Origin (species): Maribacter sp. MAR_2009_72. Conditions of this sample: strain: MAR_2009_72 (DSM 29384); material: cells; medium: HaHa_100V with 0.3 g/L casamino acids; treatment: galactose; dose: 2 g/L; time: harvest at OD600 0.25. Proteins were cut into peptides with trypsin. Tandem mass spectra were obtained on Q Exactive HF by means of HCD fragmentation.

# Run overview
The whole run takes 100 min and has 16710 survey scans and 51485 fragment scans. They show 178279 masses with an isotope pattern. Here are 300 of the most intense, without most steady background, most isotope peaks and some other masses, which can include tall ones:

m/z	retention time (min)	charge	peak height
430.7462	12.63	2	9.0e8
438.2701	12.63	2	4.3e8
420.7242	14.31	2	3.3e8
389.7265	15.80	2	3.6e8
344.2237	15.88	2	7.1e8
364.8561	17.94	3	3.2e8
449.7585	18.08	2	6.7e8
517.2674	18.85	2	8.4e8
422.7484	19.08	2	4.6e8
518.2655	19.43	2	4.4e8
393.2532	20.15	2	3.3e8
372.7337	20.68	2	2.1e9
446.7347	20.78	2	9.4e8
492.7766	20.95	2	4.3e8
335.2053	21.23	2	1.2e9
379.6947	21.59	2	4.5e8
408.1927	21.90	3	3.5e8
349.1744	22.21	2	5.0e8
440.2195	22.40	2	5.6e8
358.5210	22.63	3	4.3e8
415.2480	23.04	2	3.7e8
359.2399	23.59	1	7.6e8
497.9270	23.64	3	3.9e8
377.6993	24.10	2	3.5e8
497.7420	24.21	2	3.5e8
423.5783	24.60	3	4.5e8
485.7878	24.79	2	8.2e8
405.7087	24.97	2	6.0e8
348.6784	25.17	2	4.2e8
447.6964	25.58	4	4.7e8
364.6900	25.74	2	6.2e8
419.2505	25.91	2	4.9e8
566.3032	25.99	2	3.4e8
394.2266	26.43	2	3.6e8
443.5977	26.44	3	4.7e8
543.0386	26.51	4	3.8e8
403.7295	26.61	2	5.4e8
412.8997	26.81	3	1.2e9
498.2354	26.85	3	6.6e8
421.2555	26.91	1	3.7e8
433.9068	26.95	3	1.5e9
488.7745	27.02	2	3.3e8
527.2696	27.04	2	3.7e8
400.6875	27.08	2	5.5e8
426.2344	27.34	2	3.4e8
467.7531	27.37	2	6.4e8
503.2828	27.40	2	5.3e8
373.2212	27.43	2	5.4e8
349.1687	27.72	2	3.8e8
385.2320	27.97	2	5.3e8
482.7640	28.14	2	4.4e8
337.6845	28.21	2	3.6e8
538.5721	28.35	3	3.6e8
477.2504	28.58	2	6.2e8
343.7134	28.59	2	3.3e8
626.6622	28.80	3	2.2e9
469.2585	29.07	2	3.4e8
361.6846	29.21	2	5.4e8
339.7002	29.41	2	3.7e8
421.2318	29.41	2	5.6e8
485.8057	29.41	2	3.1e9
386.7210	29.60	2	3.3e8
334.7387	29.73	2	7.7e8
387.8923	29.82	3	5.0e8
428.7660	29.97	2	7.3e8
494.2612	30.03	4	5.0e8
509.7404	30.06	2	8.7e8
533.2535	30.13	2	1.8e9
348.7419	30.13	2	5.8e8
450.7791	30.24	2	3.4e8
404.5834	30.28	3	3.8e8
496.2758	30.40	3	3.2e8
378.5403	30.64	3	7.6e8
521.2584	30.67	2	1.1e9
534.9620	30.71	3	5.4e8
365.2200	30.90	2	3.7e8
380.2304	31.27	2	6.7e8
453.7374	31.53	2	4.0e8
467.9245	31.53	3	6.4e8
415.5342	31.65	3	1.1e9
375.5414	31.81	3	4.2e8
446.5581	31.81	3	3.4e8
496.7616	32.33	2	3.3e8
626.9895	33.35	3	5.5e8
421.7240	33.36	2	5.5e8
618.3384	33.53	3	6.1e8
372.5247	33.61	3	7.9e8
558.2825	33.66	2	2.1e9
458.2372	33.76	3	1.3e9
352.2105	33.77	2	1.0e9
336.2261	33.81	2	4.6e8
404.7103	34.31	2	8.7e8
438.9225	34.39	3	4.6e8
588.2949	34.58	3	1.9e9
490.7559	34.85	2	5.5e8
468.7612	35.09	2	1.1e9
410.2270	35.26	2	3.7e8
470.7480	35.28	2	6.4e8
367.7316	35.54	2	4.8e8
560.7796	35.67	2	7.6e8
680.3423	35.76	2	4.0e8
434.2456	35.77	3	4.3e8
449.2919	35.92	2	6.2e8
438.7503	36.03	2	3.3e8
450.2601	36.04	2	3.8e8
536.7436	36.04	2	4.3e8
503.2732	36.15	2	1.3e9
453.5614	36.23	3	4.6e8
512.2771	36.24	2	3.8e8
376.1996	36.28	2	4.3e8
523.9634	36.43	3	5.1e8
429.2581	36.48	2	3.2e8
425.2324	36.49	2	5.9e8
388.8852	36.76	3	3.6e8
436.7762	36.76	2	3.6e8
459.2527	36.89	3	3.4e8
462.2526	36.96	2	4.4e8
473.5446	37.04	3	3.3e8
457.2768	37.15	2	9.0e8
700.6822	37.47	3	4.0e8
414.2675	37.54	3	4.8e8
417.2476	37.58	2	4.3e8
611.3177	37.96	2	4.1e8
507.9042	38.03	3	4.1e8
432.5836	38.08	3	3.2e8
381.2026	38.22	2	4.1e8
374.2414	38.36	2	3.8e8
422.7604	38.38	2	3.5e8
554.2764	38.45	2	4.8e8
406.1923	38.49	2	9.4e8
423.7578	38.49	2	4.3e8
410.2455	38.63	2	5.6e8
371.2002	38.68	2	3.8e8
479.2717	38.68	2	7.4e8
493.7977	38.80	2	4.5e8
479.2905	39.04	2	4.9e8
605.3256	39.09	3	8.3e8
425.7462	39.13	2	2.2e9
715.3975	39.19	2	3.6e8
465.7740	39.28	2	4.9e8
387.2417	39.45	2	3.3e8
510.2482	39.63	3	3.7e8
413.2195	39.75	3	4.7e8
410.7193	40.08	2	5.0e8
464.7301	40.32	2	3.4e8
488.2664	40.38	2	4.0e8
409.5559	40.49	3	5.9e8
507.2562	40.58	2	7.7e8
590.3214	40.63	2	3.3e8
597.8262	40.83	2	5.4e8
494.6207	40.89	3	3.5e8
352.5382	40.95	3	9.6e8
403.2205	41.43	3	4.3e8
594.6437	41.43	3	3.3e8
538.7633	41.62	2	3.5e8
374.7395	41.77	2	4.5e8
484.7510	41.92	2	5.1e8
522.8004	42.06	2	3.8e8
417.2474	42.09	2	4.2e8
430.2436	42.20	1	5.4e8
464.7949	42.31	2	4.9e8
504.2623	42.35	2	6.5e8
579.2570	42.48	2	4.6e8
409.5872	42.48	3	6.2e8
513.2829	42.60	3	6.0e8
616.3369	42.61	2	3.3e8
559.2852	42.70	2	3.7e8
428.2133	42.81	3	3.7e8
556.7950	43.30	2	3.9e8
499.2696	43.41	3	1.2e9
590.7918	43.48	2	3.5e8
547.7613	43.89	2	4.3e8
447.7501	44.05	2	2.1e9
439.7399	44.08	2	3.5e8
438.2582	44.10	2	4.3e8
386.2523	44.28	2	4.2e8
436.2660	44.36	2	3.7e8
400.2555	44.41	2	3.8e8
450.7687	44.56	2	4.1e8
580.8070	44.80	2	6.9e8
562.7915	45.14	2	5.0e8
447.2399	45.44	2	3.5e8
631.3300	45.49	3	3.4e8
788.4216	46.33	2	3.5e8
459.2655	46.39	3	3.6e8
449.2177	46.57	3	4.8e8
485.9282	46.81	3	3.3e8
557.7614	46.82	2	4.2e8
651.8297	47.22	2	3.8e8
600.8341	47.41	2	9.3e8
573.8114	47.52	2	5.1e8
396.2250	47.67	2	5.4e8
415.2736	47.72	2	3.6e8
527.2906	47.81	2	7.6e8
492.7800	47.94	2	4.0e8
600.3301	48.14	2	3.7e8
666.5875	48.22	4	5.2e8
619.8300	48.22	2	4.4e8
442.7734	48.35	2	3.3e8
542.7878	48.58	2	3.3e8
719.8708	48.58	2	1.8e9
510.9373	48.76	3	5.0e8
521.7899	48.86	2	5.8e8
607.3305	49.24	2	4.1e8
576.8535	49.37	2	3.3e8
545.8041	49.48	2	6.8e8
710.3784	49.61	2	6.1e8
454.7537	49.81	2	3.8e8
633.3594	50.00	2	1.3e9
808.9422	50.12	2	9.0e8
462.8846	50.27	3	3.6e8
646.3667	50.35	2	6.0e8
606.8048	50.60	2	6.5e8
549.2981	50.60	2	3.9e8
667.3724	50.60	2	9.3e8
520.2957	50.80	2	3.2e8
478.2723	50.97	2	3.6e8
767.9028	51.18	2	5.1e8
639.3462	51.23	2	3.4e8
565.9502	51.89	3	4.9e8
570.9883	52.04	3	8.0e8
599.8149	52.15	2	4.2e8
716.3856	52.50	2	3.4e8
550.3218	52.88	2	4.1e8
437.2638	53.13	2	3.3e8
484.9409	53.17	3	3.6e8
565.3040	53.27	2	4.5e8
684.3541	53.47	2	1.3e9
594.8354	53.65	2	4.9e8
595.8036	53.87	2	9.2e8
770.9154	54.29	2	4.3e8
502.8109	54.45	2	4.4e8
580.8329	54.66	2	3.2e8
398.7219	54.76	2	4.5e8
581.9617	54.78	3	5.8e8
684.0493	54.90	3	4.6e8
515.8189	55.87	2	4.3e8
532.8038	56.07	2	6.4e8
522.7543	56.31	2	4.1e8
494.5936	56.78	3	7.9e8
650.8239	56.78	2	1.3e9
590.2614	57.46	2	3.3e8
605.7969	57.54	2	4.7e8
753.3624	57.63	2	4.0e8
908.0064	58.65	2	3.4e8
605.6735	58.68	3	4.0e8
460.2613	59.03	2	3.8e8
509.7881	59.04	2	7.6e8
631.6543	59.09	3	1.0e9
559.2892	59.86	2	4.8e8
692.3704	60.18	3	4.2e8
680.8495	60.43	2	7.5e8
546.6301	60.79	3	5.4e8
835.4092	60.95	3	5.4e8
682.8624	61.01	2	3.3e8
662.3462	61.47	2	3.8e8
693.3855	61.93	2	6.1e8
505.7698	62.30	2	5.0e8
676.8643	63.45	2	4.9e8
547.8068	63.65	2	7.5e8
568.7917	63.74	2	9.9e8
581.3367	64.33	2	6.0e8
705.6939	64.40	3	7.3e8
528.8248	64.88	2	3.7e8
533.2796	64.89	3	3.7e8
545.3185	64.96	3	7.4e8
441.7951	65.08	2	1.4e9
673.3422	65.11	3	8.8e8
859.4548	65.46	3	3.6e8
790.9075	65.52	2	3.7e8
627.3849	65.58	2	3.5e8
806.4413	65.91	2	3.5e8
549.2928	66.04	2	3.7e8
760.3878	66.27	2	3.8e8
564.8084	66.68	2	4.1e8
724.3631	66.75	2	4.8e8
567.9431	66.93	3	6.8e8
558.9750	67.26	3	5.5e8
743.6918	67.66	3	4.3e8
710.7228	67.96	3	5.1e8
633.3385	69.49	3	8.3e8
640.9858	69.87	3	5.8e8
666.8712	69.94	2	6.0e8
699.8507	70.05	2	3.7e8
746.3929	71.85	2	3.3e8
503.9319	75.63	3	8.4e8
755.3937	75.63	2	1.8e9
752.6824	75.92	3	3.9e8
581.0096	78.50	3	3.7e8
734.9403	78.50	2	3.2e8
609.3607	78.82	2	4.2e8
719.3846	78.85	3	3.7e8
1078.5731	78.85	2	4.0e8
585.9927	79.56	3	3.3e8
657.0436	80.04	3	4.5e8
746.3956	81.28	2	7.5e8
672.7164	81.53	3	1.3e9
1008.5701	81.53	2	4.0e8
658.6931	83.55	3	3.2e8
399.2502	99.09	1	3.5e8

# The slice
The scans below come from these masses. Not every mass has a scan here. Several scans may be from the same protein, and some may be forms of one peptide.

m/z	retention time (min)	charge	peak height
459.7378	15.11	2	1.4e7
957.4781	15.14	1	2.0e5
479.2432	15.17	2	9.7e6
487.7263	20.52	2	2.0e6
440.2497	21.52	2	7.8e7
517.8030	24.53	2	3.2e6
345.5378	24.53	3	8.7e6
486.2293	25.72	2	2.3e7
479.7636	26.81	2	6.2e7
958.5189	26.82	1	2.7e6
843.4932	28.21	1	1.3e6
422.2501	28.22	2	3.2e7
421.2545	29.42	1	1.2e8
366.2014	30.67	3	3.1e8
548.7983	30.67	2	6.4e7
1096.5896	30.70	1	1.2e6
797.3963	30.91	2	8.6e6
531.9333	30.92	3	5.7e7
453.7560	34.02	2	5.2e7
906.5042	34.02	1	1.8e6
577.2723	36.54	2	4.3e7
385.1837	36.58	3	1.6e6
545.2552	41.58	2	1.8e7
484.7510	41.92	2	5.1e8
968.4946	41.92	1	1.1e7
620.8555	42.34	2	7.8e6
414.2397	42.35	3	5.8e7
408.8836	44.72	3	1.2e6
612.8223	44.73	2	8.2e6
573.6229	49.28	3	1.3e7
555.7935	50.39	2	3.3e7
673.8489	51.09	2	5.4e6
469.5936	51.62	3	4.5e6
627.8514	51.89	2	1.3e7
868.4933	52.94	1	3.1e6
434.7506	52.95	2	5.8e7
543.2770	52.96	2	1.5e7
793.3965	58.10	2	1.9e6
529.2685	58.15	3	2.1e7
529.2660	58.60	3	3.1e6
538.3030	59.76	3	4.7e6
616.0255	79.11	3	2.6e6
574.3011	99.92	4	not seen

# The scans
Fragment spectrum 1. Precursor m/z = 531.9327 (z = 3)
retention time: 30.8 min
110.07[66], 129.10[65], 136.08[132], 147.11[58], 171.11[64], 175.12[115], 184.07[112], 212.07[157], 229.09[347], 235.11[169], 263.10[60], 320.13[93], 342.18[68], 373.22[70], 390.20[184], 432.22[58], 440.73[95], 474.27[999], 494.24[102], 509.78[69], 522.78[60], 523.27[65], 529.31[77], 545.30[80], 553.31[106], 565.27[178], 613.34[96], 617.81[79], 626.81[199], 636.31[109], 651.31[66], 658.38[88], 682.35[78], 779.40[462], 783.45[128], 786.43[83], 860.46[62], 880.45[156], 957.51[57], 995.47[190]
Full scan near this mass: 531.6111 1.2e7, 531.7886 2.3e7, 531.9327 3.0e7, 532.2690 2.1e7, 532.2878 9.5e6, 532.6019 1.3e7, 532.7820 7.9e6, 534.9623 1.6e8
Hits:
1. NNIGSIDTPEYSRK, 0.99
Interpreted peaks: 129.10 (y1-H2O), 136.08 (imm Y), 147.11 (y1), 171.11 (IG internal), 212.07 (b2-NH3), 229.09 (b2), 342.18 (b3), 373.22 (y3-NH3), 390.20 (y6^2+), 432.22 (y7-NH3^2+), 440.73 (y7^2+), 553.31 (y4), 617.81 (y11-H2O^2+), 626.81 (y11^2+), 682.35 (y5), 779.40 (y6), 880.45 (y7), 995.47 (y8)

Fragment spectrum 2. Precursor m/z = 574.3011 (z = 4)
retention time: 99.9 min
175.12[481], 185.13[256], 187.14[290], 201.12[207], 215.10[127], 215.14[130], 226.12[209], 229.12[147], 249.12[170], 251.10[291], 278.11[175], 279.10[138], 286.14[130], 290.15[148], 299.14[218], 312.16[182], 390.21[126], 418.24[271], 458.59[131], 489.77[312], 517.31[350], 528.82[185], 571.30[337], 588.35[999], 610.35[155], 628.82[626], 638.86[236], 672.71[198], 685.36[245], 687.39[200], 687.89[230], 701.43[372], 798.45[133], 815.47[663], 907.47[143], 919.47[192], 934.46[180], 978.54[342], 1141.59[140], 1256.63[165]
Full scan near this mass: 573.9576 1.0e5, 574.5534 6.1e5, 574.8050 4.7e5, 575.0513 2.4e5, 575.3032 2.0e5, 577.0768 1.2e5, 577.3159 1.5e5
Hits:
1. IANKFSYTLDYYNIAVKDR, 0.99
Interpreted peaks: 175.12 (y1), 185.13 (b2), 187.14 (TL-CO internal), 201.12 (LD-CO internal), 215.14 (TL internal), 229.12 (LD internal), 251.10 (SY internal), 278.11 (YN internal), 279.10 (DY internal), 290.15 (y2), 390.21 (NKF internal), 418.24 (y3), 489.77 (y8^2+), 517.31 (y4), 571.30 (y9^2+), 588.35 (y5), 628.82 (y10^2+), 685.36 (y11^2+), 701.43 (y6), 798.45 (y7-NH3), 815.47 (y7), 907.47 (b8-H2O), 934.46 (y15^2+), 978.54 (y8), 1141.59 (y9), 1256.63 (y10)

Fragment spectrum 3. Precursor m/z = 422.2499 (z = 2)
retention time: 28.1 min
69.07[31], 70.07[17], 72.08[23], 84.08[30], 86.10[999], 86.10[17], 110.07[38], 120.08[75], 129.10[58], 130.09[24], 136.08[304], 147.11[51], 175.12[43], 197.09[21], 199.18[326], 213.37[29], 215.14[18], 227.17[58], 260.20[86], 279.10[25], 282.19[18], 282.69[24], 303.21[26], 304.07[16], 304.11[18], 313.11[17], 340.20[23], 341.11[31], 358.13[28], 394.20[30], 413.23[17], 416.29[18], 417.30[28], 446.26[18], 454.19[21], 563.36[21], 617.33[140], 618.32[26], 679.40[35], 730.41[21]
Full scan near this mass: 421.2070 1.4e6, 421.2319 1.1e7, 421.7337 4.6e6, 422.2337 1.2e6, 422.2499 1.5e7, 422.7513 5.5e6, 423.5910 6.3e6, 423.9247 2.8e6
Hits:
1. ILGNGELK, 0.85
Interpreted peaks: 84.08 (imm K-NH3), 86.10 (imm L/I), 129.10 (y1-H2O), 130.09 (y1-NH3), 147.11 (y1), 199.18 (a2), 227.17 (b2), 260.20 (y2), 358.13 (GNGE internal), 446.26 (y4), 617.33 (y6), 730.41 (y7)

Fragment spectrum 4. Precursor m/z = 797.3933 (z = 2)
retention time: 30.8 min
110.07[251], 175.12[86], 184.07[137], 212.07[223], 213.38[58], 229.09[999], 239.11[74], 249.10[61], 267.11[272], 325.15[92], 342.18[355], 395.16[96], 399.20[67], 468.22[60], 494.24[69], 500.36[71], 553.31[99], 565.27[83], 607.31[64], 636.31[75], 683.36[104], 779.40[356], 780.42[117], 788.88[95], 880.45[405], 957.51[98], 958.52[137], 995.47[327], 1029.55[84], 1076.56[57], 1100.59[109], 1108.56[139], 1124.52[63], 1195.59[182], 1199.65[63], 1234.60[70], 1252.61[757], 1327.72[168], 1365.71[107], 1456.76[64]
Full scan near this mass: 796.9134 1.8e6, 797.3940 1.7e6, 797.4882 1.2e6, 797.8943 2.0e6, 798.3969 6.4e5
The same neutral mass as scan 1, at another charge and at about the same time. The peaks in common include scan 1's b2, b3, y4, y6, y7 and y8.
Hits:
1. NNIGSIDTPEYSRK, 0.90
Interpreted peaks: 212.07 (b2-NH3), 229.09 (b2), 325.15 (b3-NH3), 342.18 (b3), 399.20 (b4), 468.22 (b5-H2O), 553.31 (y4), 683.36 (y12^2+), 779.40 (y6), 788.88 (prec-NH3^2+), 880.45 (y7), 995.47 (y8), 1108.56 (y9), 1195.59 (y10), 1234.60 (y11-H2O), 1252.61 (y11), 1365.71 (y12)
Likely interfering peptide: HEGAVAAPTAGLHFSK (2+, m/z 796.91): 267.11 (b2), 395.16 (b4), 494.24 (b5), 565.27 (b6), 636.31 (b7), 957.51 (y9)

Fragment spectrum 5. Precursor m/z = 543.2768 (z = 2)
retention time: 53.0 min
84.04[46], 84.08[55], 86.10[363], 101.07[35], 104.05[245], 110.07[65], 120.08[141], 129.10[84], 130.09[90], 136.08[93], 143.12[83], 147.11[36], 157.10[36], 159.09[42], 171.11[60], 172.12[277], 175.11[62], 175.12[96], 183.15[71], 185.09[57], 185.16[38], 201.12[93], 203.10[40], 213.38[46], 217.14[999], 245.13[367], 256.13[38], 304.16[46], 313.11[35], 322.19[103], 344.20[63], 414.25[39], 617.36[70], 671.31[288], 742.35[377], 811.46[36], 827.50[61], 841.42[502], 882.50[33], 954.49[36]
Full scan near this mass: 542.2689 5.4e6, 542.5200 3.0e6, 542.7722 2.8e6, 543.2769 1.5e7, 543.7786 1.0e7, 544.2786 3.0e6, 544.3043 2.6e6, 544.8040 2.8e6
Hits:
1. MIVAGYEFR, 0.99
Interpreted peaks: 84.04 (imm E-H2O), 86.10 (imm L/I), 104.05 (imm M), 120.08 (imm F), 136.08 (imm Y), 143.12 (VA-CO internal), 171.11 (VA internal), 175.12 (y1), 217.14 (a2), 245.13 (b2), 322.19 (y2), 344.20 (b3), 671.31 (y5), 742.35 (y6), 841.42 (y7)

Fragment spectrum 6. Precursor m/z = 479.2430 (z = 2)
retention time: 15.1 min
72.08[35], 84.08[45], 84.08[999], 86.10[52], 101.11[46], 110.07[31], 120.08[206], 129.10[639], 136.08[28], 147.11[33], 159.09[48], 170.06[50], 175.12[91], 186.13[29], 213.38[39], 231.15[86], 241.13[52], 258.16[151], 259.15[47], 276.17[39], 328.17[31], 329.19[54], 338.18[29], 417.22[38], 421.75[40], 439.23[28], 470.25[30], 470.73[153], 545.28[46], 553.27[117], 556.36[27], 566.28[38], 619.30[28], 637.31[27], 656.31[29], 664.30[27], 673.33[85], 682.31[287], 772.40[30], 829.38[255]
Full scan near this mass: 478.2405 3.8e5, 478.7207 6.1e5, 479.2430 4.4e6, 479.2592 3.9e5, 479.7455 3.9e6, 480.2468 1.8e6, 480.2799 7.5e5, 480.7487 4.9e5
Hits:
1. KFENTYR, 0.99
Interpreted peaks: 84.08 (imm K-NH3), 101.11 (a1), 120.08 (imm F), 136.08 (imm Y), 175.12 (y1), 258.16 (b2-H2O), 259.15 (b2-NH3), 276.17 (b2), 338.18 (y2), 439.23 (y3), 470.73 (prec-NH3^2+), 553.27 (y4), 664.30 (y5-H2O), 682.31 (y5), 829.38 (y6)
Likely interfering peptide: WVQQGGQR (2+, m/z 479.75): 417.22 (y4), 545.28 (y5), 656.31 (b6), 673.33 (y6), 772.40 (y7)

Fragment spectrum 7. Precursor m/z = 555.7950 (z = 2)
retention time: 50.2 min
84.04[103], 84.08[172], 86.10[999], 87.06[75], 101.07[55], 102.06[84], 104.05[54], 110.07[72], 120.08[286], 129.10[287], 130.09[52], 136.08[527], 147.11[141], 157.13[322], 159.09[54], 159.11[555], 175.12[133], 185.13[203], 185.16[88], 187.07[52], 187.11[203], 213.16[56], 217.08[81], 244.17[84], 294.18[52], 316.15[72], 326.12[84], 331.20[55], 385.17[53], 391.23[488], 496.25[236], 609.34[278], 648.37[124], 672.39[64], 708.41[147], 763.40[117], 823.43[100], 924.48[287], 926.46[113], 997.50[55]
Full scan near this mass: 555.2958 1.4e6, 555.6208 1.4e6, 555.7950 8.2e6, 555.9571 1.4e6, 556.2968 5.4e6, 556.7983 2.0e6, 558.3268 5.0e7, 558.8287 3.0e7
Hits:
1. LAYDSGIPFK, 0.98
Interpreted peaks: 84.08 (imm K-NH3), 86.10 (imm L/I), 120.08 (imm F), 129.10 (y1-H2O), 130.09 (y1-NH3), 136.08 (imm Y), 147.11 (y1), 157.13 (a2), 185.13 (b2), 294.18 (y2), 391.23 (y3), 648.37 (y6), 763.40 (y7), 926.46 (y8), 997.50 (y9)

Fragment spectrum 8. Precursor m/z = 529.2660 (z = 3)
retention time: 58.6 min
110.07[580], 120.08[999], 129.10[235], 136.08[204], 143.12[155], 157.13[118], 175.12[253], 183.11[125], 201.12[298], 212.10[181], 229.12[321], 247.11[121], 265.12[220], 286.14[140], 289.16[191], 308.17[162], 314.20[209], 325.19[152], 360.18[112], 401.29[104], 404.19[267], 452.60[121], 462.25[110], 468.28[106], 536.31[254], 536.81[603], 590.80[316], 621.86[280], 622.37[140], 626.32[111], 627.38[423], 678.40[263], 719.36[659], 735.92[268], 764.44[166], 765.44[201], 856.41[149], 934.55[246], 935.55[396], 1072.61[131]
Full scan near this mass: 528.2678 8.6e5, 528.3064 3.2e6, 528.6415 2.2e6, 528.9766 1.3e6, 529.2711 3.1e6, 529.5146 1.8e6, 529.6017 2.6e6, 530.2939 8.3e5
Hits:
1. EYIPNLHPFNWR, 0.90
Interpreted peaks: 110.07 (imm H), 120.08 (imm F), 136.08 (imm Y), 175.12 (y1), 265.12 (a2), 325.19 (IPN internal), 360.18 (y5^2+), 462.25 (PNLH internal), 590.80 (y9^2+), 719.36 (y5)

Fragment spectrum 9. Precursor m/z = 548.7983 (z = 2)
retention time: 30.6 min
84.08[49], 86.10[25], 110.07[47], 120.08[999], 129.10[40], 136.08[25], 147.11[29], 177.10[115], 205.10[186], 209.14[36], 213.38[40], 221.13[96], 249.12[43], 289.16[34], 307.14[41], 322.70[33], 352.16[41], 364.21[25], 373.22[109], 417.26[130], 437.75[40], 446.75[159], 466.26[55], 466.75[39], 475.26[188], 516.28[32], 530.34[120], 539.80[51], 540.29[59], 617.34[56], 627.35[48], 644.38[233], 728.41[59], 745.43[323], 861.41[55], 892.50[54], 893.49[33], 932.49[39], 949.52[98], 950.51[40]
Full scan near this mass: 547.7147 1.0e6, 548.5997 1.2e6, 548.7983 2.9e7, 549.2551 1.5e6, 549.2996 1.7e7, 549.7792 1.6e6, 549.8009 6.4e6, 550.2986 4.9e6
Hits:
1. FGFTNINRK, 0.99
Interpreted peaks: 84.08 (imm K-NH3), 86.10 (imm L/I), 120.08 (imm F), 129.10 (y1-H2O), 147.11 (y1), 177.10 (a2), 205.10 (b2), 221.13 (FT-CO internal), 249.12 (FT internal), 322.70 (y5^2+), 352.16 (b3), 364.21 (y6-H2O^2+), 373.22 (y6^2+), 417.26 (y3), 437.75 (y7-H2O^2+), 446.75 (y7^2+), 466.26 (y8-H2O^2+), 466.75 (y8-NH3^2+), 475.26 (y8^2+), 530.34 (y4), 539.80 (prec-H2O^2+), 540.29 (prec-NH3^2+), 627.35 (y5-NH3), 644.38 (y5), 728.41 (y6-NH3), 745.43 (y6), 892.50 (y7), 949.52 (y8)

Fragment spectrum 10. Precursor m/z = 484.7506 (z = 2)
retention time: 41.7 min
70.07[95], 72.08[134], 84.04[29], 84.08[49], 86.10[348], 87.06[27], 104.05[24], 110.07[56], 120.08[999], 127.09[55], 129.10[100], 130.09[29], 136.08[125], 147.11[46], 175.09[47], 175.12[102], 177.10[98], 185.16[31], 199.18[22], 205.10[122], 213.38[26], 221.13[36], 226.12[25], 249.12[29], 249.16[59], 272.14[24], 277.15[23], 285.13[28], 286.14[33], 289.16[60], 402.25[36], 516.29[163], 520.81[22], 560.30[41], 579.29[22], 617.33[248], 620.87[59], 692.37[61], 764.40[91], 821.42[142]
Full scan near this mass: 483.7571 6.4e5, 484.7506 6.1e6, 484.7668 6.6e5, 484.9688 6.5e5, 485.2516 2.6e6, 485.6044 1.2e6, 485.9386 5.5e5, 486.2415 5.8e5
Against scan 9, the neutral mass is about 128.10 Da lighter. The peaks in common include that scan's b2. Shifted by that mass: scan 9's y3 to 289.16 (y2 here), y4 to 402.25 (y3 here), y5 to 516.29 (y4 here), y6 to 617.33 (y5 here), y7 to 764.40 (y6 here).
Hits:
1. FGFTNINR, 0.99
Interpreted peaks: 86.10 (imm L/I), 87.06 (imm N), 120.08 (imm F), 175.12 (y1), 177.10 (a2), 205.10 (b2), 221.13 (FT-CO internal), 249.12 (FT internal), 272.14 (y2-NH3), 289.16 (y2), 402.25 (y3), 516.29 (y4), 617.33 (y5), 764.40 (y6), 821.42 (y7)

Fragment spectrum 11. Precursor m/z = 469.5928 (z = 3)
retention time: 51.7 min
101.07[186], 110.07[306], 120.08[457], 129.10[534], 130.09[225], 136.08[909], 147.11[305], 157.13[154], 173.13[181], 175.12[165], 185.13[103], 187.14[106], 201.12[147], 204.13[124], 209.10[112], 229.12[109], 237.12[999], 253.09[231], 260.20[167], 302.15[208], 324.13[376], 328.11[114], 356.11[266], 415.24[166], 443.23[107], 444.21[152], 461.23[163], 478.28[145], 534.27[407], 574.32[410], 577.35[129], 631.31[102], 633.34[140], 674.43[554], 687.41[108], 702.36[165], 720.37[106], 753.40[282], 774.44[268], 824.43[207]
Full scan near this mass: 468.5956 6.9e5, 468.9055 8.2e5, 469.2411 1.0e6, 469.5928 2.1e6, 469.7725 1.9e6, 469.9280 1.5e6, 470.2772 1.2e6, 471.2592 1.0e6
Hits:
1. DHAPIVSLLQEGK, 0.99
Interpreted peaks: 101.07 (imm Q), 110.07 (imm H), 129.10 (y1-H2O), 130.09 (y1-NH3), 147.11 (y1), 204.13 (y2), 253.09 (b2), 324.13 (b3), 443.23 (y4-H2O), 444.21 (y4-NH3), 461.23 (y4), 534.27 (b5), 574.32 (y5), 633.34 (b6), 687.41 (y6), 702.36 (b7-H2O), 720.37 (b7), 774.44 (y7)

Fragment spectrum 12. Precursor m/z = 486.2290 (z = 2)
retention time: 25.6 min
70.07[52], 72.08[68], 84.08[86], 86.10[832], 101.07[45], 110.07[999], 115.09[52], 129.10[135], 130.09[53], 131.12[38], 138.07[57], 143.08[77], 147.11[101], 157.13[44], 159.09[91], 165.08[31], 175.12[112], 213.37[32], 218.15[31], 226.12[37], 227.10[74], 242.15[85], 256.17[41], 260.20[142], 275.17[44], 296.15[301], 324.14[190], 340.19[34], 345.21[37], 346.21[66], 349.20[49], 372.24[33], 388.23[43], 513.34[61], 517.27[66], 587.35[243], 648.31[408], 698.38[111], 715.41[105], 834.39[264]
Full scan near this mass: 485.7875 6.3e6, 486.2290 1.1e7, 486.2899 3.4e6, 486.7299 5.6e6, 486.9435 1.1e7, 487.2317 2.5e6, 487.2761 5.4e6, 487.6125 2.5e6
Hits:
1. HWMENVR, 0.99
Interpreted peaks: 72.08 (imm V), 110.07 (imm H), 159.09 (imm W), 175.12 (y1), 296.15 (a2), 324.14 (b2), 388.23 (y3), 517.27 (y4), 648.31 (y5), 834.39 (y6)
Likely interfering peptide: AAIQGAIAGAK (2+, m/z 485.79): 143.08 (b2), 147.11 (y1), 218.15 (y2), 256.17 (b3), 275.17 (y3), 346.21 (y4), 587.35 (y7), 715.41 (y8)

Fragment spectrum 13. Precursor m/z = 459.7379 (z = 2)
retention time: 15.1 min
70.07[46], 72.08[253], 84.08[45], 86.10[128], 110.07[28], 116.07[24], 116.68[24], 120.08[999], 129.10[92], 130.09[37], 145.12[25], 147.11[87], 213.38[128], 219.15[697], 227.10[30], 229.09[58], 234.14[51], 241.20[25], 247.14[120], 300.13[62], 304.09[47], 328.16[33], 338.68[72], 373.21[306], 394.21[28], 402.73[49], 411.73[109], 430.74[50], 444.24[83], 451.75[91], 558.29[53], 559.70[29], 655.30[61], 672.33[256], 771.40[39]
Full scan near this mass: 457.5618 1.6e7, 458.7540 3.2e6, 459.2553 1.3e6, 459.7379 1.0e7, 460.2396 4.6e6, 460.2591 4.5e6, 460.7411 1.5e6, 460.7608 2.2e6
Hits:
1. FVNNAPEK, 0.99
Interpreted peaks: 70.07 (imm P), 72.08 (imm V), 84.08 (imm K-NH3), 120.08 (imm F), 129.10 (y1-H2O), 130.09 (y1-NH3), 147.11 (y1), 219.15 (a2), 227.10 (PE internal), 229.09 (NN internal), 247.14 (b2), 300.13 (NNA internal), 373.21 (y3), 444.24 (y4), 558.29 (y5), 655.30 (y6-NH3), 672.33 (y6), 771.40 (y7)

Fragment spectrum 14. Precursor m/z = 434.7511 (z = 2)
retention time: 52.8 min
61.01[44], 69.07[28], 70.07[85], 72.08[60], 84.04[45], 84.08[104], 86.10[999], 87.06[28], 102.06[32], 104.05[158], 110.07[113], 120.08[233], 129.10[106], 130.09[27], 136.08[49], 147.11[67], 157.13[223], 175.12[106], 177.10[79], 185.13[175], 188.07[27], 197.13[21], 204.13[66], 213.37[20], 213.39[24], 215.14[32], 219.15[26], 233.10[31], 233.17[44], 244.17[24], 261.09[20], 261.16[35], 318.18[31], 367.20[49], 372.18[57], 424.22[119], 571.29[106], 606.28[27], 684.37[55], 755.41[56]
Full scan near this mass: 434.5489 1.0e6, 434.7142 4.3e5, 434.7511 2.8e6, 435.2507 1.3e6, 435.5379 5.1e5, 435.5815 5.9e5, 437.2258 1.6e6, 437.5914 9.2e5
Hits:
1. IALFGYGK, 0.99
Interpreted peaks: 84.08 (imm K-NH3), 86.10 (imm L/I), 120.08 (imm F), 129.10 (y1-H2O), 130.09 (y1-NH3), 136.08 (imm Y), 147.11 (y1), 157.13 (a2), 185.13 (b2), 204.13 (y2), 233.17 (LF-CO internal), 261.16 (LF internal), 318.18 (LFG internal), 367.20 (y3), 424.22 (y4), 571.29 (y5), 684.37 (y6), 755.41 (y7)

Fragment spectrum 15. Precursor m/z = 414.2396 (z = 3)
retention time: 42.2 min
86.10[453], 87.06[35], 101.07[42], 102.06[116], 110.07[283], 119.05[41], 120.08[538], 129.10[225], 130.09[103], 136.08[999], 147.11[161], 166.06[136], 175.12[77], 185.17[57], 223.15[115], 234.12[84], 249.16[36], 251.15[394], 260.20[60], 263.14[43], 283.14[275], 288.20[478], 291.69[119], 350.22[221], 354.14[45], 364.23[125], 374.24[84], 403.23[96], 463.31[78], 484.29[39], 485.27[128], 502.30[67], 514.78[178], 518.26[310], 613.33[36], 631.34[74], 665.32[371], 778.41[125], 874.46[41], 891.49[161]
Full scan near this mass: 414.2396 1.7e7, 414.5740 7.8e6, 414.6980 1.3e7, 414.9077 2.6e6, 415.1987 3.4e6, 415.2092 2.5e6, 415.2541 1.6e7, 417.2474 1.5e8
Hits:
1. VIHLFEQNLK, 0.85
2. VIHIFEQNLK, 0.15
I/L variants: identical fragment masses.
Interpreted peaks (top candidate): 86.10 (imm L/I), 87.06 (imm N), 101.07 (imm Q), 102.06 (imm E), 110.07 (imm H), 120.08 (imm F), 129.10 (y1-H2O), 130.09 (y1-NH3), 147.11 (y1), 185.17 (a2), 223.15 (IH-CO internal), 251.15 (IH internal), 260.20 (y2), 350.22 (b3), 364.23 (IHL internal), 374.24 (y3), 463.31 (b4), 484.29 (y4-H2O), 485.27 (y4-NH3), 502.30 (y4), 514.78 (y8^2+), 518.26 (LFEQ internal), 613.33 (y5-H2O), 631.34 (y5), 778.41 (y6), 874.46 (y7-NH3), 891.49 (y7)

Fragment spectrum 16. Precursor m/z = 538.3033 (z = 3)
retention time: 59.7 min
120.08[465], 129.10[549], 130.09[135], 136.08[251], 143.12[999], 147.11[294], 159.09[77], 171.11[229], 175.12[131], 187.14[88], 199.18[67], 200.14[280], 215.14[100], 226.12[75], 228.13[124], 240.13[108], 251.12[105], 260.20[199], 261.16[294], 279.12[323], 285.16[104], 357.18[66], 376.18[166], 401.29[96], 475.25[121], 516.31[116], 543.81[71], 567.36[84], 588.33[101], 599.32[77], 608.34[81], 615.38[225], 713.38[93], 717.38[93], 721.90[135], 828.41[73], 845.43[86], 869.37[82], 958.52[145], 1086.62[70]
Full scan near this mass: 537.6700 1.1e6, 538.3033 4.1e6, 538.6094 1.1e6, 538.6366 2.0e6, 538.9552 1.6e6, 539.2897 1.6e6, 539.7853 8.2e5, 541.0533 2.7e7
Hits:
1. GINIEKLQELVDNK, 0.70
2. GINLEKLQELVDNK, 0.25
I/L variants: identical fragment masses.
Interpreted peaks (top candidate): 129.10 (y1-H2O), 130.09 (y1-NH3), 143.12 (a2), 147.11 (y1), 171.11 (b2), 200.14 (IN-CO internal), 228.13 (IN internal), 261.16 (y2), 285.16 (b3), 357.18 (NIE internal), 376.18 (y3), 475.25 (y4), 543.81 (y9^2+), 588.33 (y5), 599.32 (y10-H2O^2+), 608.34 (y10^2+), 713.38 (y12-NH3^2+), 717.38 (y6), 721.90 (y12^2+), 828.41 (y7-NH3), 845.43 (y7), 958.52 (y8), 1086.62 (y9)

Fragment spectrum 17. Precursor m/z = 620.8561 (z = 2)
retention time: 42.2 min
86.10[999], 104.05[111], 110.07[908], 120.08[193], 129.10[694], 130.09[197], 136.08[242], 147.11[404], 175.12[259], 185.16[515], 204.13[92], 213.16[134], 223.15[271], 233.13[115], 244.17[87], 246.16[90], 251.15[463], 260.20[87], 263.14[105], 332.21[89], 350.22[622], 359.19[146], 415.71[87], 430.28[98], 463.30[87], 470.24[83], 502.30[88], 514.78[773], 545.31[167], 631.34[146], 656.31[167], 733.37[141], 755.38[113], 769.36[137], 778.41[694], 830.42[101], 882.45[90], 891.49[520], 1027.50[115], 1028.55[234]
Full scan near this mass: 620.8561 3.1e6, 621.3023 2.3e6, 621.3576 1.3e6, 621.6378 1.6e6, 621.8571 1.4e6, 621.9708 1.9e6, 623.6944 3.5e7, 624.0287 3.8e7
Same neutral mass as scan 15, at another charge and at about the same time. The peaks in common include scan 15's b4, y1, y2, y4, y5, y6, y7 and y8^2+.
Hits:
1. VIHLFEQNLK, 0.85
2. VIHIFEQNLK, 0.15
I/L variants: identical fragment masses.
Interpreted peaks (top candidate): 86.10 (imm L/I), 110.07 (imm H), 120.08 (imm F), 129.10 (y1-H2O), 130.09 (y1-NH3), 147.11 (y1), 185.16 (a2), 213.16 (b2), 223.15 (IH-CO internal), 251.15 (IH internal), 260.20 (y2), 332.21 (b3-H2O), 350.22 (b3), 463.30 (b4), 502.30 (y4), 514.78 (y8^2+), 631.34 (y5), 778.41 (y6), 891.49 (y7), 1028.55 (y8)

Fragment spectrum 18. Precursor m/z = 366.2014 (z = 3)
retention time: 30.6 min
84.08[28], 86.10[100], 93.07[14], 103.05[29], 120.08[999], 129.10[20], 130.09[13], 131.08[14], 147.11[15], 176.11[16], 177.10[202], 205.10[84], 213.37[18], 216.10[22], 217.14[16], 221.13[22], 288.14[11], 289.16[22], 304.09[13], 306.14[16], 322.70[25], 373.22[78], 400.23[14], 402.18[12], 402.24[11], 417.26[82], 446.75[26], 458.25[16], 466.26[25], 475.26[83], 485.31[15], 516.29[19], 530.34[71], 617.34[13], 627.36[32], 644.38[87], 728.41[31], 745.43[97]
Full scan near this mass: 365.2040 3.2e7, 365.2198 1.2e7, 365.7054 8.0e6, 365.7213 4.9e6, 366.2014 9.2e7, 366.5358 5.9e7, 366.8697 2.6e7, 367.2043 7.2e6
The same neutral mass as scan 9, in a different charge state and at about the same time. Shared peaks include that scan's y3, y4, y5, y5^2+, y6, y6^2+, y7^2+ and y8^2+.
Hits:
1. FGFTNINRK, 0.99
Interpreted peaks: 84.08 (imm K-NH3), 86.10 (imm L/I), 120.08 (imm F), 129.10 (y1-H2O), 130.09 (y1-NH3), 147.11 (y1), 177.10 (a2), 205.10 (b2), 216.10 (TN internal), 288.14 (GFT-H2O internal), 306.14 (GFT internal), 322.70 (y5^2+), 373.22 (y6^2+), 400.23 (y3-NH3), 417.26 (y3), 446.75 (y7^2+), 466.26 (y8-H2O^2+), 475.26 (y8^2+), 530.34 (y4), 627.36 (y5-NH3), 644.38 (y5), 728.41 (y6-NH3), 745.43 (y6)

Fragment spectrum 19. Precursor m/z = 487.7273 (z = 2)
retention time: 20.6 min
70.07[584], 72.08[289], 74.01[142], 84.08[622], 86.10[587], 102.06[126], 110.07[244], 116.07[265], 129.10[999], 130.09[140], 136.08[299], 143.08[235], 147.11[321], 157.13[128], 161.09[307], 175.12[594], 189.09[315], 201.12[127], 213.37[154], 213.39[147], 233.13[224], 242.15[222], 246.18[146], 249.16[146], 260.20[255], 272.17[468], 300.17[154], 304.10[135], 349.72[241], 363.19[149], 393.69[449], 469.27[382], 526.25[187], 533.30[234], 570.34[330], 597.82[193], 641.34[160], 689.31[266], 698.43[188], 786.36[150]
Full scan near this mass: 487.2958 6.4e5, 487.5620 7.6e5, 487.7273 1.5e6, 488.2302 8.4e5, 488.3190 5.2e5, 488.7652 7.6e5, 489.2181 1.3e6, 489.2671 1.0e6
Hits:
1. STPYYSEK, 0.90
Interpreted peaks: 70.07 (imm P), 84.08 (imm K-NH3), 102.06 (imm E), 129.10 (y1-H2O), 130.09 (y1-NH3), 136.08 (imm Y), 147.11 (y1), 161.09 (a2), 189.09 (b2), 363.19 (y3), 393.69 (y6^2+), 526.25 (y4), 689.31 (y5), 786.36 (y6)

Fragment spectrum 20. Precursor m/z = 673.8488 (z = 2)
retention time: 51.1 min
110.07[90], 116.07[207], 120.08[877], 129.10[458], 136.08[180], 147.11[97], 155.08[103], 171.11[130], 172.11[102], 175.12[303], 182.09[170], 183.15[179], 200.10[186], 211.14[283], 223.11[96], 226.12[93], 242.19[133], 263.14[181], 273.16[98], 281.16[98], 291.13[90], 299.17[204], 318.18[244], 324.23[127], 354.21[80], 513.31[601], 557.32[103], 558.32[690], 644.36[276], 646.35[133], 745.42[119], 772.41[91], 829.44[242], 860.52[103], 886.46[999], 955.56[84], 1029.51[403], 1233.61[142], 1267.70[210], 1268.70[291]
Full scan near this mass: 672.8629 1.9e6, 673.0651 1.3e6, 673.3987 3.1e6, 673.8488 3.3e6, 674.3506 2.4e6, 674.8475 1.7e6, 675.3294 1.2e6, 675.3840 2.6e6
Hits:
1. IGFE[+14.0157]GGQMPLQR, 0.90
Interpreted peaks: 120.08 (imm F), 171.11 (b2), 175.12 (y1), 183.15 (PL-CO internal), 211.14 (PL internal), 263.14 (FE[+14.0157]-CO internal), 291.13 (FE[+14.0157] internal), 318.18 (b3), 513.31 (y4), 644.36 (y5), 772.41 (y6), 829.44 (y7), 886.46 (y8), 1029.51 (y9), 1233.61 (y11)

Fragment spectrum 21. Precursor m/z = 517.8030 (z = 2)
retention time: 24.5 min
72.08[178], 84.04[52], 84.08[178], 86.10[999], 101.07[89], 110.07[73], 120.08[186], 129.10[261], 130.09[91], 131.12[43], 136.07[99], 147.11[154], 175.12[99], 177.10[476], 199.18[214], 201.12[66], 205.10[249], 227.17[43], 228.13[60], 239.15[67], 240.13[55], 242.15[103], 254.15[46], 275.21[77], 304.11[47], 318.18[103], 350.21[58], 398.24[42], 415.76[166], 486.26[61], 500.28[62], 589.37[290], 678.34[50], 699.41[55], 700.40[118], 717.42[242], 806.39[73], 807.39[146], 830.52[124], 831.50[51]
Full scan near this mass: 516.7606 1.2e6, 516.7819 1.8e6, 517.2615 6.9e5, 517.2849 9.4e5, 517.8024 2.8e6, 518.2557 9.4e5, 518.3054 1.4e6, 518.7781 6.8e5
Hits:
1. GFLQSVQKK, 0.99
Interpreted peaks: 72.08 (imm V), 84.04 (imm Q-NH3), 84.08 (imm K-NH3), 86.10 (imm L/I), 101.07 (imm Q), 120.08 (imm F), 129.10 (y1-H2O), 130.09 (y1-NH3), 147.11 (y1), 177.10 (a2), 205.10 (b2), 228.13 (VQ internal), 242.15 (LQ internal), 275.21 (y2), 318.18 (b3), 350.21 (y6-H2O^2+), 415.76 (y7^2+), 589.37 (y5), 699.41 (y6-H2O), 700.40 (y6-NH3), 717.42 (y6), 830.52 (y7)

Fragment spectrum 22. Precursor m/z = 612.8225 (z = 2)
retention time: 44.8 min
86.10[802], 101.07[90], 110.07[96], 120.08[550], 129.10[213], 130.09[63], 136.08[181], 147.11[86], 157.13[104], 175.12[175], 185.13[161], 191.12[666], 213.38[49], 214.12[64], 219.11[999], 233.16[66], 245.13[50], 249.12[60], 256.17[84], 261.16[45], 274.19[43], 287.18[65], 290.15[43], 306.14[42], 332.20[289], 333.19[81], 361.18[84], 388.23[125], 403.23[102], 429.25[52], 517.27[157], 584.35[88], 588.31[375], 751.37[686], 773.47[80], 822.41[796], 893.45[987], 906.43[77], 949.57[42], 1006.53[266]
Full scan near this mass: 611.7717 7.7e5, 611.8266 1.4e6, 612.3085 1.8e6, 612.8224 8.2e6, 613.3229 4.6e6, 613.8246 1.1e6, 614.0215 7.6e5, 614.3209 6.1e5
Hits:
1. AFIAAYAENVR, 0.99
Interpreted peaks: 86.10 (imm L/I), 120.08 (imm F), 136.08 (imm Y), 157.13 (IA-CO internal), 175.12 (y1), 185.13 (IA internal), 191.12 (a2), 214.12 (NV internal), 219.11 (b2), 233.16 (FI-CO internal), 256.17 (IAA internal), 261.16 (FI internal), 274.19 (y2), 306.14 (AAY internal), 332.20 (b3), 388.23 (y3), 403.23 (b4), 517.27 (y4), 588.31 (y5), 751.37 (y6), 822.41 (y7), 893.45 (y8), 1006.53 (y9)

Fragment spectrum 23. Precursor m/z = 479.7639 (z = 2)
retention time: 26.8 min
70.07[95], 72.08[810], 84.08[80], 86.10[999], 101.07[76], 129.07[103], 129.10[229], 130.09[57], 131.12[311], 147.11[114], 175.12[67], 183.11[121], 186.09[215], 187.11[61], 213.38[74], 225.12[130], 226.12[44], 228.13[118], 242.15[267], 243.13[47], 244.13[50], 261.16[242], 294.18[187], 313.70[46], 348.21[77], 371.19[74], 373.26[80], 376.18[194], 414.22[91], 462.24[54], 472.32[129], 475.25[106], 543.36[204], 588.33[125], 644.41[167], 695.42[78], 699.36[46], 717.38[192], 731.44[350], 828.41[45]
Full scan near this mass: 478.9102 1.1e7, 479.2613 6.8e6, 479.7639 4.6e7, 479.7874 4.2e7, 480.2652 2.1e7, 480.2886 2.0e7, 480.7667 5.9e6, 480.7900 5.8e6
Hits:
1. LQELVDNK, 0.99
Interpreted peaks: 72.08 (imm V), 84.08 (imm K-NH3), 86.10 (imm L/I), 101.07 (imm Q), 129.10 (y1-H2O), 130.09 (y1-NH3), 147.11 (y1), 225.12 (b2-NH3), 242.15 (b2), 243.13 (EL internal), 244.13 (y2-NH3), 261.16 (y2), 371.19 (b3), 376.18 (y3), 414.22 (y7-H2O^2+), 475.25 (y4), 588.33 (y5), 699.36 (y6-H2O), 717.38 (y6), 828.41 (y7-NH3)
Likely interfering peptide: GAVSTAVVVR (2+, m/z 479.79): 129.07 (b2), 175.12 (y1), 228.13 (b3), 373.26 (y3), 472.32 (y4), 543.36 (y5), 644.41 (y6), 731.44 (y7)

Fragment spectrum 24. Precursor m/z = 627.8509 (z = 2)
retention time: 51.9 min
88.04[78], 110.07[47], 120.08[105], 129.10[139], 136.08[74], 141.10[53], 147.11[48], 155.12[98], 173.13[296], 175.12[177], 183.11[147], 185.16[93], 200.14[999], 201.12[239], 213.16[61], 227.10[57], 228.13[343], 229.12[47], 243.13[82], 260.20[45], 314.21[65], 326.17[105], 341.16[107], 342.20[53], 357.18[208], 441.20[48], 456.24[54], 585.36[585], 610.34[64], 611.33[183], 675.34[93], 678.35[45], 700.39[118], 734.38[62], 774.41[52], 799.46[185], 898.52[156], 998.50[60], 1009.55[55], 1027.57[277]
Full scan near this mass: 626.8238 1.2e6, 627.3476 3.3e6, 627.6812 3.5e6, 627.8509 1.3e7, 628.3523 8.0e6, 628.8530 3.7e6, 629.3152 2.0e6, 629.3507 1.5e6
Hits:
1. NIEVVDPEVLK, 0.99
Interpreted peaks: 88.04 (imm D), 129.10 (y1-H2O), 147.11 (y1), 185.16 (VL-CO internal), 200.14 (a2), 213.16 (VL internal), 227.10 (PE internal), 228.13 (b2), 229.12 (EV internal), 243.13 (IE internal), 260.20 (y2), 326.17 (PEV internal), 342.20 (IEV internal), 357.18 (b3), 441.20 (VDPE internal), 456.24 (b4), 585.36 (y5), 700.39 (y6), 799.46 (y7), 898.52 (y8), 1009.55 (y9-H2O), 1027.57 (y9)
Likely interfering peptide: SILVLEVQSHVGENTVR (3+, m/z 627.35): 175.12 (y1), 201.12 (b2), 314.21 (b3), 675.34 (y6), 774.41 (y7), 998.50 (y9)

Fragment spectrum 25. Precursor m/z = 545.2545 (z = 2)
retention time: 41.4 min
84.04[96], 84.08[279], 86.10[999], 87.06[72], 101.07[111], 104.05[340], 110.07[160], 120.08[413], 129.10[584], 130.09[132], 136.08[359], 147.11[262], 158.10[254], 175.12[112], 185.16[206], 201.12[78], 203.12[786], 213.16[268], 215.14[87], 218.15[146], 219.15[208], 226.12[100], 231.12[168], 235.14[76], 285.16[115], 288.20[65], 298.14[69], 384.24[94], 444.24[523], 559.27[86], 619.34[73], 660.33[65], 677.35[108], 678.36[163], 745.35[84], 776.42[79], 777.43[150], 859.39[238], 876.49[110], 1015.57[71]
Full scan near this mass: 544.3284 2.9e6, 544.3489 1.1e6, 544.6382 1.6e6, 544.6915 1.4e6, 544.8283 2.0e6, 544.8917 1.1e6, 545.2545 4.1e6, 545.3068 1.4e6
Hits:
1. MVNWDPEAK, 0.99
Interpreted peaks: 84.04 (imm E-H2O), 84.08 (imm K-NH3), 87.06 (imm N), 104.05 (imm M), 129.10 (y1-H2O), 130.09 (y1-NH3), 147.11 (y1), 201.12 (y2-NH3), 203.12 (a2), 218.15 (y2), 231.12 (b2), 298.14 (PEA internal), 444.24 (y4), 559.27 (y5), 745.35 (y6), 859.39 (y7)

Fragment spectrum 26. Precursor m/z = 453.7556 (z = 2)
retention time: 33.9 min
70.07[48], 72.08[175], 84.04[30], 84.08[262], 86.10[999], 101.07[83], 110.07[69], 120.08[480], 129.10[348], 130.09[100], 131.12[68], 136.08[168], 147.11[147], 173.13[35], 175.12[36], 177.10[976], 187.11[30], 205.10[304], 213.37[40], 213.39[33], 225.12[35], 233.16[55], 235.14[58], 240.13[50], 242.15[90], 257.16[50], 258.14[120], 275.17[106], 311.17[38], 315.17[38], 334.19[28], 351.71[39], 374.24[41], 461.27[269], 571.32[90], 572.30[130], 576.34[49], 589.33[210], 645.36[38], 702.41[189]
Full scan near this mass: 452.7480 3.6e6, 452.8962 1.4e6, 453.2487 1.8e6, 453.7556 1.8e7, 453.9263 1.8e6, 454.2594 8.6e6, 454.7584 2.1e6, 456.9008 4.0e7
Compared with scan 21, the neutral mass is about 128.09 Da lighter. Recurring here: scan 21's b2 and y1. Shifted by that mass, divided by the ion's charge: scan 21's y5 to 461.27 (y4 here), y6 to 589.33 (y5 here), y7 to 702.41 (y6 here), y7^2+ to 351.71 (y6^2+ here).
Hits:
1. GFLQSVQK, 0.99
Interpreted peaks: 72.08 (imm V), 84.04 (imm Q-NH3), 84.08 (imm K-NH3), 86.10 (imm L/I), 101.07 (imm Q), 120.08 (imm F), 129.10 (y1-H2O), 130.09 (y1-NH3), 147.11 (y1), 177.10 (a2), 187.11 (SV internal), 205.10 (b2), 242.15 (LQ internal), 257.16 (y2-H2O), 258.14 (y2-NH3), 275.17 (y2), 315.17 (QSV internal), 351.71 (y6^2+), 374.24 (y3), 461.27 (y4), 571.32 (y5-H2O), 572.30 (y5-NH3), 589.33 (y5), 702.41 (y6)

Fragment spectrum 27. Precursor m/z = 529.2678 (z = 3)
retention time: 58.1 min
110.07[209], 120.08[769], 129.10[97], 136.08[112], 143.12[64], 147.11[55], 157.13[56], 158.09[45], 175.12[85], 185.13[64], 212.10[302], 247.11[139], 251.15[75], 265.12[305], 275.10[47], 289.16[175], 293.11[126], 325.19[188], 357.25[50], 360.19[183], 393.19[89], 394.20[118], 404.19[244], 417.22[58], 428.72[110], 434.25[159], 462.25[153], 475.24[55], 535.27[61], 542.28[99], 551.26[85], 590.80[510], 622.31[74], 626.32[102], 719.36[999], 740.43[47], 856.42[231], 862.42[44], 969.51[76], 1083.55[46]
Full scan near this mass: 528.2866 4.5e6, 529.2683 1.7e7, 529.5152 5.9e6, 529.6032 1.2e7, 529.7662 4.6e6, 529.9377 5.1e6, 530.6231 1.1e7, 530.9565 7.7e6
Same precursor as scan 8. Shared peaks include scan 8's y1, y5, y5^2+ and y9^2+.
Hits:
1. EYIPNLHPFNWR, 0.98
Interpreted peaks: 110.07 (imm H), 120.08 (imm F), 136.08 (imm Y), 158.09 (y1-NH3), 175.12 (y1), 212.10 (PN internal), 251.15 (LH internal), 265.12 (a2), 275.10 (b2-H2O), 293.11 (b2), 325.19 (IPN internal), 360.19 (y5^2+), 394.20 (y9^3+), 428.72 (y6^2+), 462.25 (PNLH internal), 475.24 (y3), 542.28 (y8^2+), 590.80 (y9^2+), 622.31 (y4), 719.36 (y5), 856.42 (y6), 969.51 (y7), 1083.55 (y8)

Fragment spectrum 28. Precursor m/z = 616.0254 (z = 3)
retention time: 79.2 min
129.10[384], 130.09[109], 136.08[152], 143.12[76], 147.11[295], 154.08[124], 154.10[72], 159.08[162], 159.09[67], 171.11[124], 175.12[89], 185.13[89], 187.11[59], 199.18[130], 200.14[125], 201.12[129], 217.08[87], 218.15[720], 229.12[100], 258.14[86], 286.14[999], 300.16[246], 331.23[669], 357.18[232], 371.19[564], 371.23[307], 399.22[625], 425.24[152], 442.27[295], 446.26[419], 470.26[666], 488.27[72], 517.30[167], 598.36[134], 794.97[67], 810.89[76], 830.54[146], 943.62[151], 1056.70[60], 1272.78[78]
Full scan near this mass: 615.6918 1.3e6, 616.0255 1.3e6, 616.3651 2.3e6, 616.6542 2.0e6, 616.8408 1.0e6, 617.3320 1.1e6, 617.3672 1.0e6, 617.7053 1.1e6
Hits:
1. TGVTDVDTLLTEIVLKK isolated at M+1, 0.90
Interpreted peaks: 129.10 (y1-H2O), 130.09 (y1-NH3), 147.11 (y1), 159.08 (b2), 258.14 (b3), 830.54 (y7), 943.62 (y8), 1056.70 (y9), 1272.78 (y11)

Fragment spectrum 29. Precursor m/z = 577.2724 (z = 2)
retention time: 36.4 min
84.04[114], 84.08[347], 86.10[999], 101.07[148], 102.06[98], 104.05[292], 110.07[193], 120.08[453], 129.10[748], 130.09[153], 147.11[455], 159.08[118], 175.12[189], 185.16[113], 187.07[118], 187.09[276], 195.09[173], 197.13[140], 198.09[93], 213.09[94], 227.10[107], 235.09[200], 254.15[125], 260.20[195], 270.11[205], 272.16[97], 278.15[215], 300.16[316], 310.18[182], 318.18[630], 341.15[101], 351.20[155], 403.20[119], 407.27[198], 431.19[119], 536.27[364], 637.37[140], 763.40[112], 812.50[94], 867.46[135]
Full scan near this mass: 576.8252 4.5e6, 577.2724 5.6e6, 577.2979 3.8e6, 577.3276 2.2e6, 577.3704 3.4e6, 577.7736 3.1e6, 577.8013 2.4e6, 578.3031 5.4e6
Hits:
1. MMQNLPEYK, 0.85
2. MMQNIPEYK, 0.15
I/L variants: identical fragment masses.
Interpreted peaks (top candidate): 84.04 (imm E-H2O), 84.08 (imm K-NH3), 86.10 (imm L/I), 101.07 (imm Q), 102.06 (imm E), 104.05 (imm M), 129.10 (y1-H2O), 130.09 (y1-NH3), 147.11 (y1), 235.09 (a2), 310.18 (y2), 536.27 (y4), 763.40 (y6)

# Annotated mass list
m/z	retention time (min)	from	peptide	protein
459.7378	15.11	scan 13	FVNNAPEK	valS
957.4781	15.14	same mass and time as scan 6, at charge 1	KFENTYR	valS
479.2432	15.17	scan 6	KFENTYR	valS
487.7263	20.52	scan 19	STPYYSEK	-
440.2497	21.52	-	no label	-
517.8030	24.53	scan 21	GFLQSVQKK	valS
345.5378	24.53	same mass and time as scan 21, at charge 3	GFLQSVQKK	valS
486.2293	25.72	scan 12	HWMENVR	valS
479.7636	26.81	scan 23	LQELVDNK	rplO
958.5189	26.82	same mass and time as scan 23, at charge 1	LQELVDNK	rplO
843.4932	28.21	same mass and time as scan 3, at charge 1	ILGNGELK	rplO
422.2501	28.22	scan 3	ILGNGELK	rplO
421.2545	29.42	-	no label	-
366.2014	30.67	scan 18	FGFTNINRK	rplO
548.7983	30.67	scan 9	FGFTNINRK	rplO
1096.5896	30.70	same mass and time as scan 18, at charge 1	FGFTNINRK	rplO
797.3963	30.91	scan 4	NNIGSIDTPEYSRK	-
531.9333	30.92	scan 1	NNIGSIDTPEYSRK	-
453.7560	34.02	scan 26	GFLQSVQK	valS
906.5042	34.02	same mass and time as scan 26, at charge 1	GFLQSVQK	valS
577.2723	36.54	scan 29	MMQNLPEYK	dapB
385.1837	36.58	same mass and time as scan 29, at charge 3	MMQNLPEYK	dapB
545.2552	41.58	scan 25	MVNWDPEAK	a variant or close relative of valS
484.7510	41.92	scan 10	FGFTNINR	rplO
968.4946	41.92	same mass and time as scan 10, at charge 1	FGFTNINR	rplO
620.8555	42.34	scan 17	VIHLFEQNLK	a variant or close relative of valS
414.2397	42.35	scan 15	VIHLFEQNLK	a variant or close relative of valS
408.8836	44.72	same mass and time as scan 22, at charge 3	AFIAAYAENVR	-
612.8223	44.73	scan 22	AFIAAYAENVR	-
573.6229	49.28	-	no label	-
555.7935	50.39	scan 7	LAYDSGIPFK	-
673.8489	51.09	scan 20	IGFE[+14.0157]GGQMPLQR	rplO
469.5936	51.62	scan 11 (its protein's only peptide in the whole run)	DHAPIVSLLQEGK	F-type H+-transporting ATPase subunit epsilon (A0A1H4KCB3) (rests on one peptide)
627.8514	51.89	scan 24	NIEVVDPEVLK	-
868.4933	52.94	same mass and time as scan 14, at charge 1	IALFGYGK	dapB
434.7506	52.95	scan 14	IALFGYGK	dapB
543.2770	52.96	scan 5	MIVAGYEFR	valS
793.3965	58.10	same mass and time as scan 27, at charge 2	EYIPNLHPFNWR	-
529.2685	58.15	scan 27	EYIPNLHPFNWR	-
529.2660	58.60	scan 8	EYIPNLHPFNWR	-
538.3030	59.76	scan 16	GINIEKLQELVDNK (I or L uncertain)	rplO
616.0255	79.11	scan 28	TGVTDVDTLLTEIVLKK isolated at M+1	-
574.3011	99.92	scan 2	IANKFSYTLDYYNIAVKDR	-

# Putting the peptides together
- Scans 3, 9, 10, 16, 18, 20 and 23: 6 peptides of Large ribosomal subunit protein uL15 (rplO, A0A1H4NAZ3, Maribacter dokdonensis). These scans cover residues 49-60, 65-73, 77-90 and 115-122 of its 150 residues.
- Scans 5, 6, 12, 13, 15, 17, 21, 25 and 26: 8 peptides of Valine--tRNA ligase (valS, A0ABY0U1Z1, Maribacter dokdonensis) or of its close relatives.
- Scans 14 and 29: 2 peptides of 4-hydroxy-tetrahydrodipicolinate reductase (dapB, A0ABY0UJI7, Maribacter dokdonensis). These scans cover residues 3-10 and 116-124 of its 233 residues.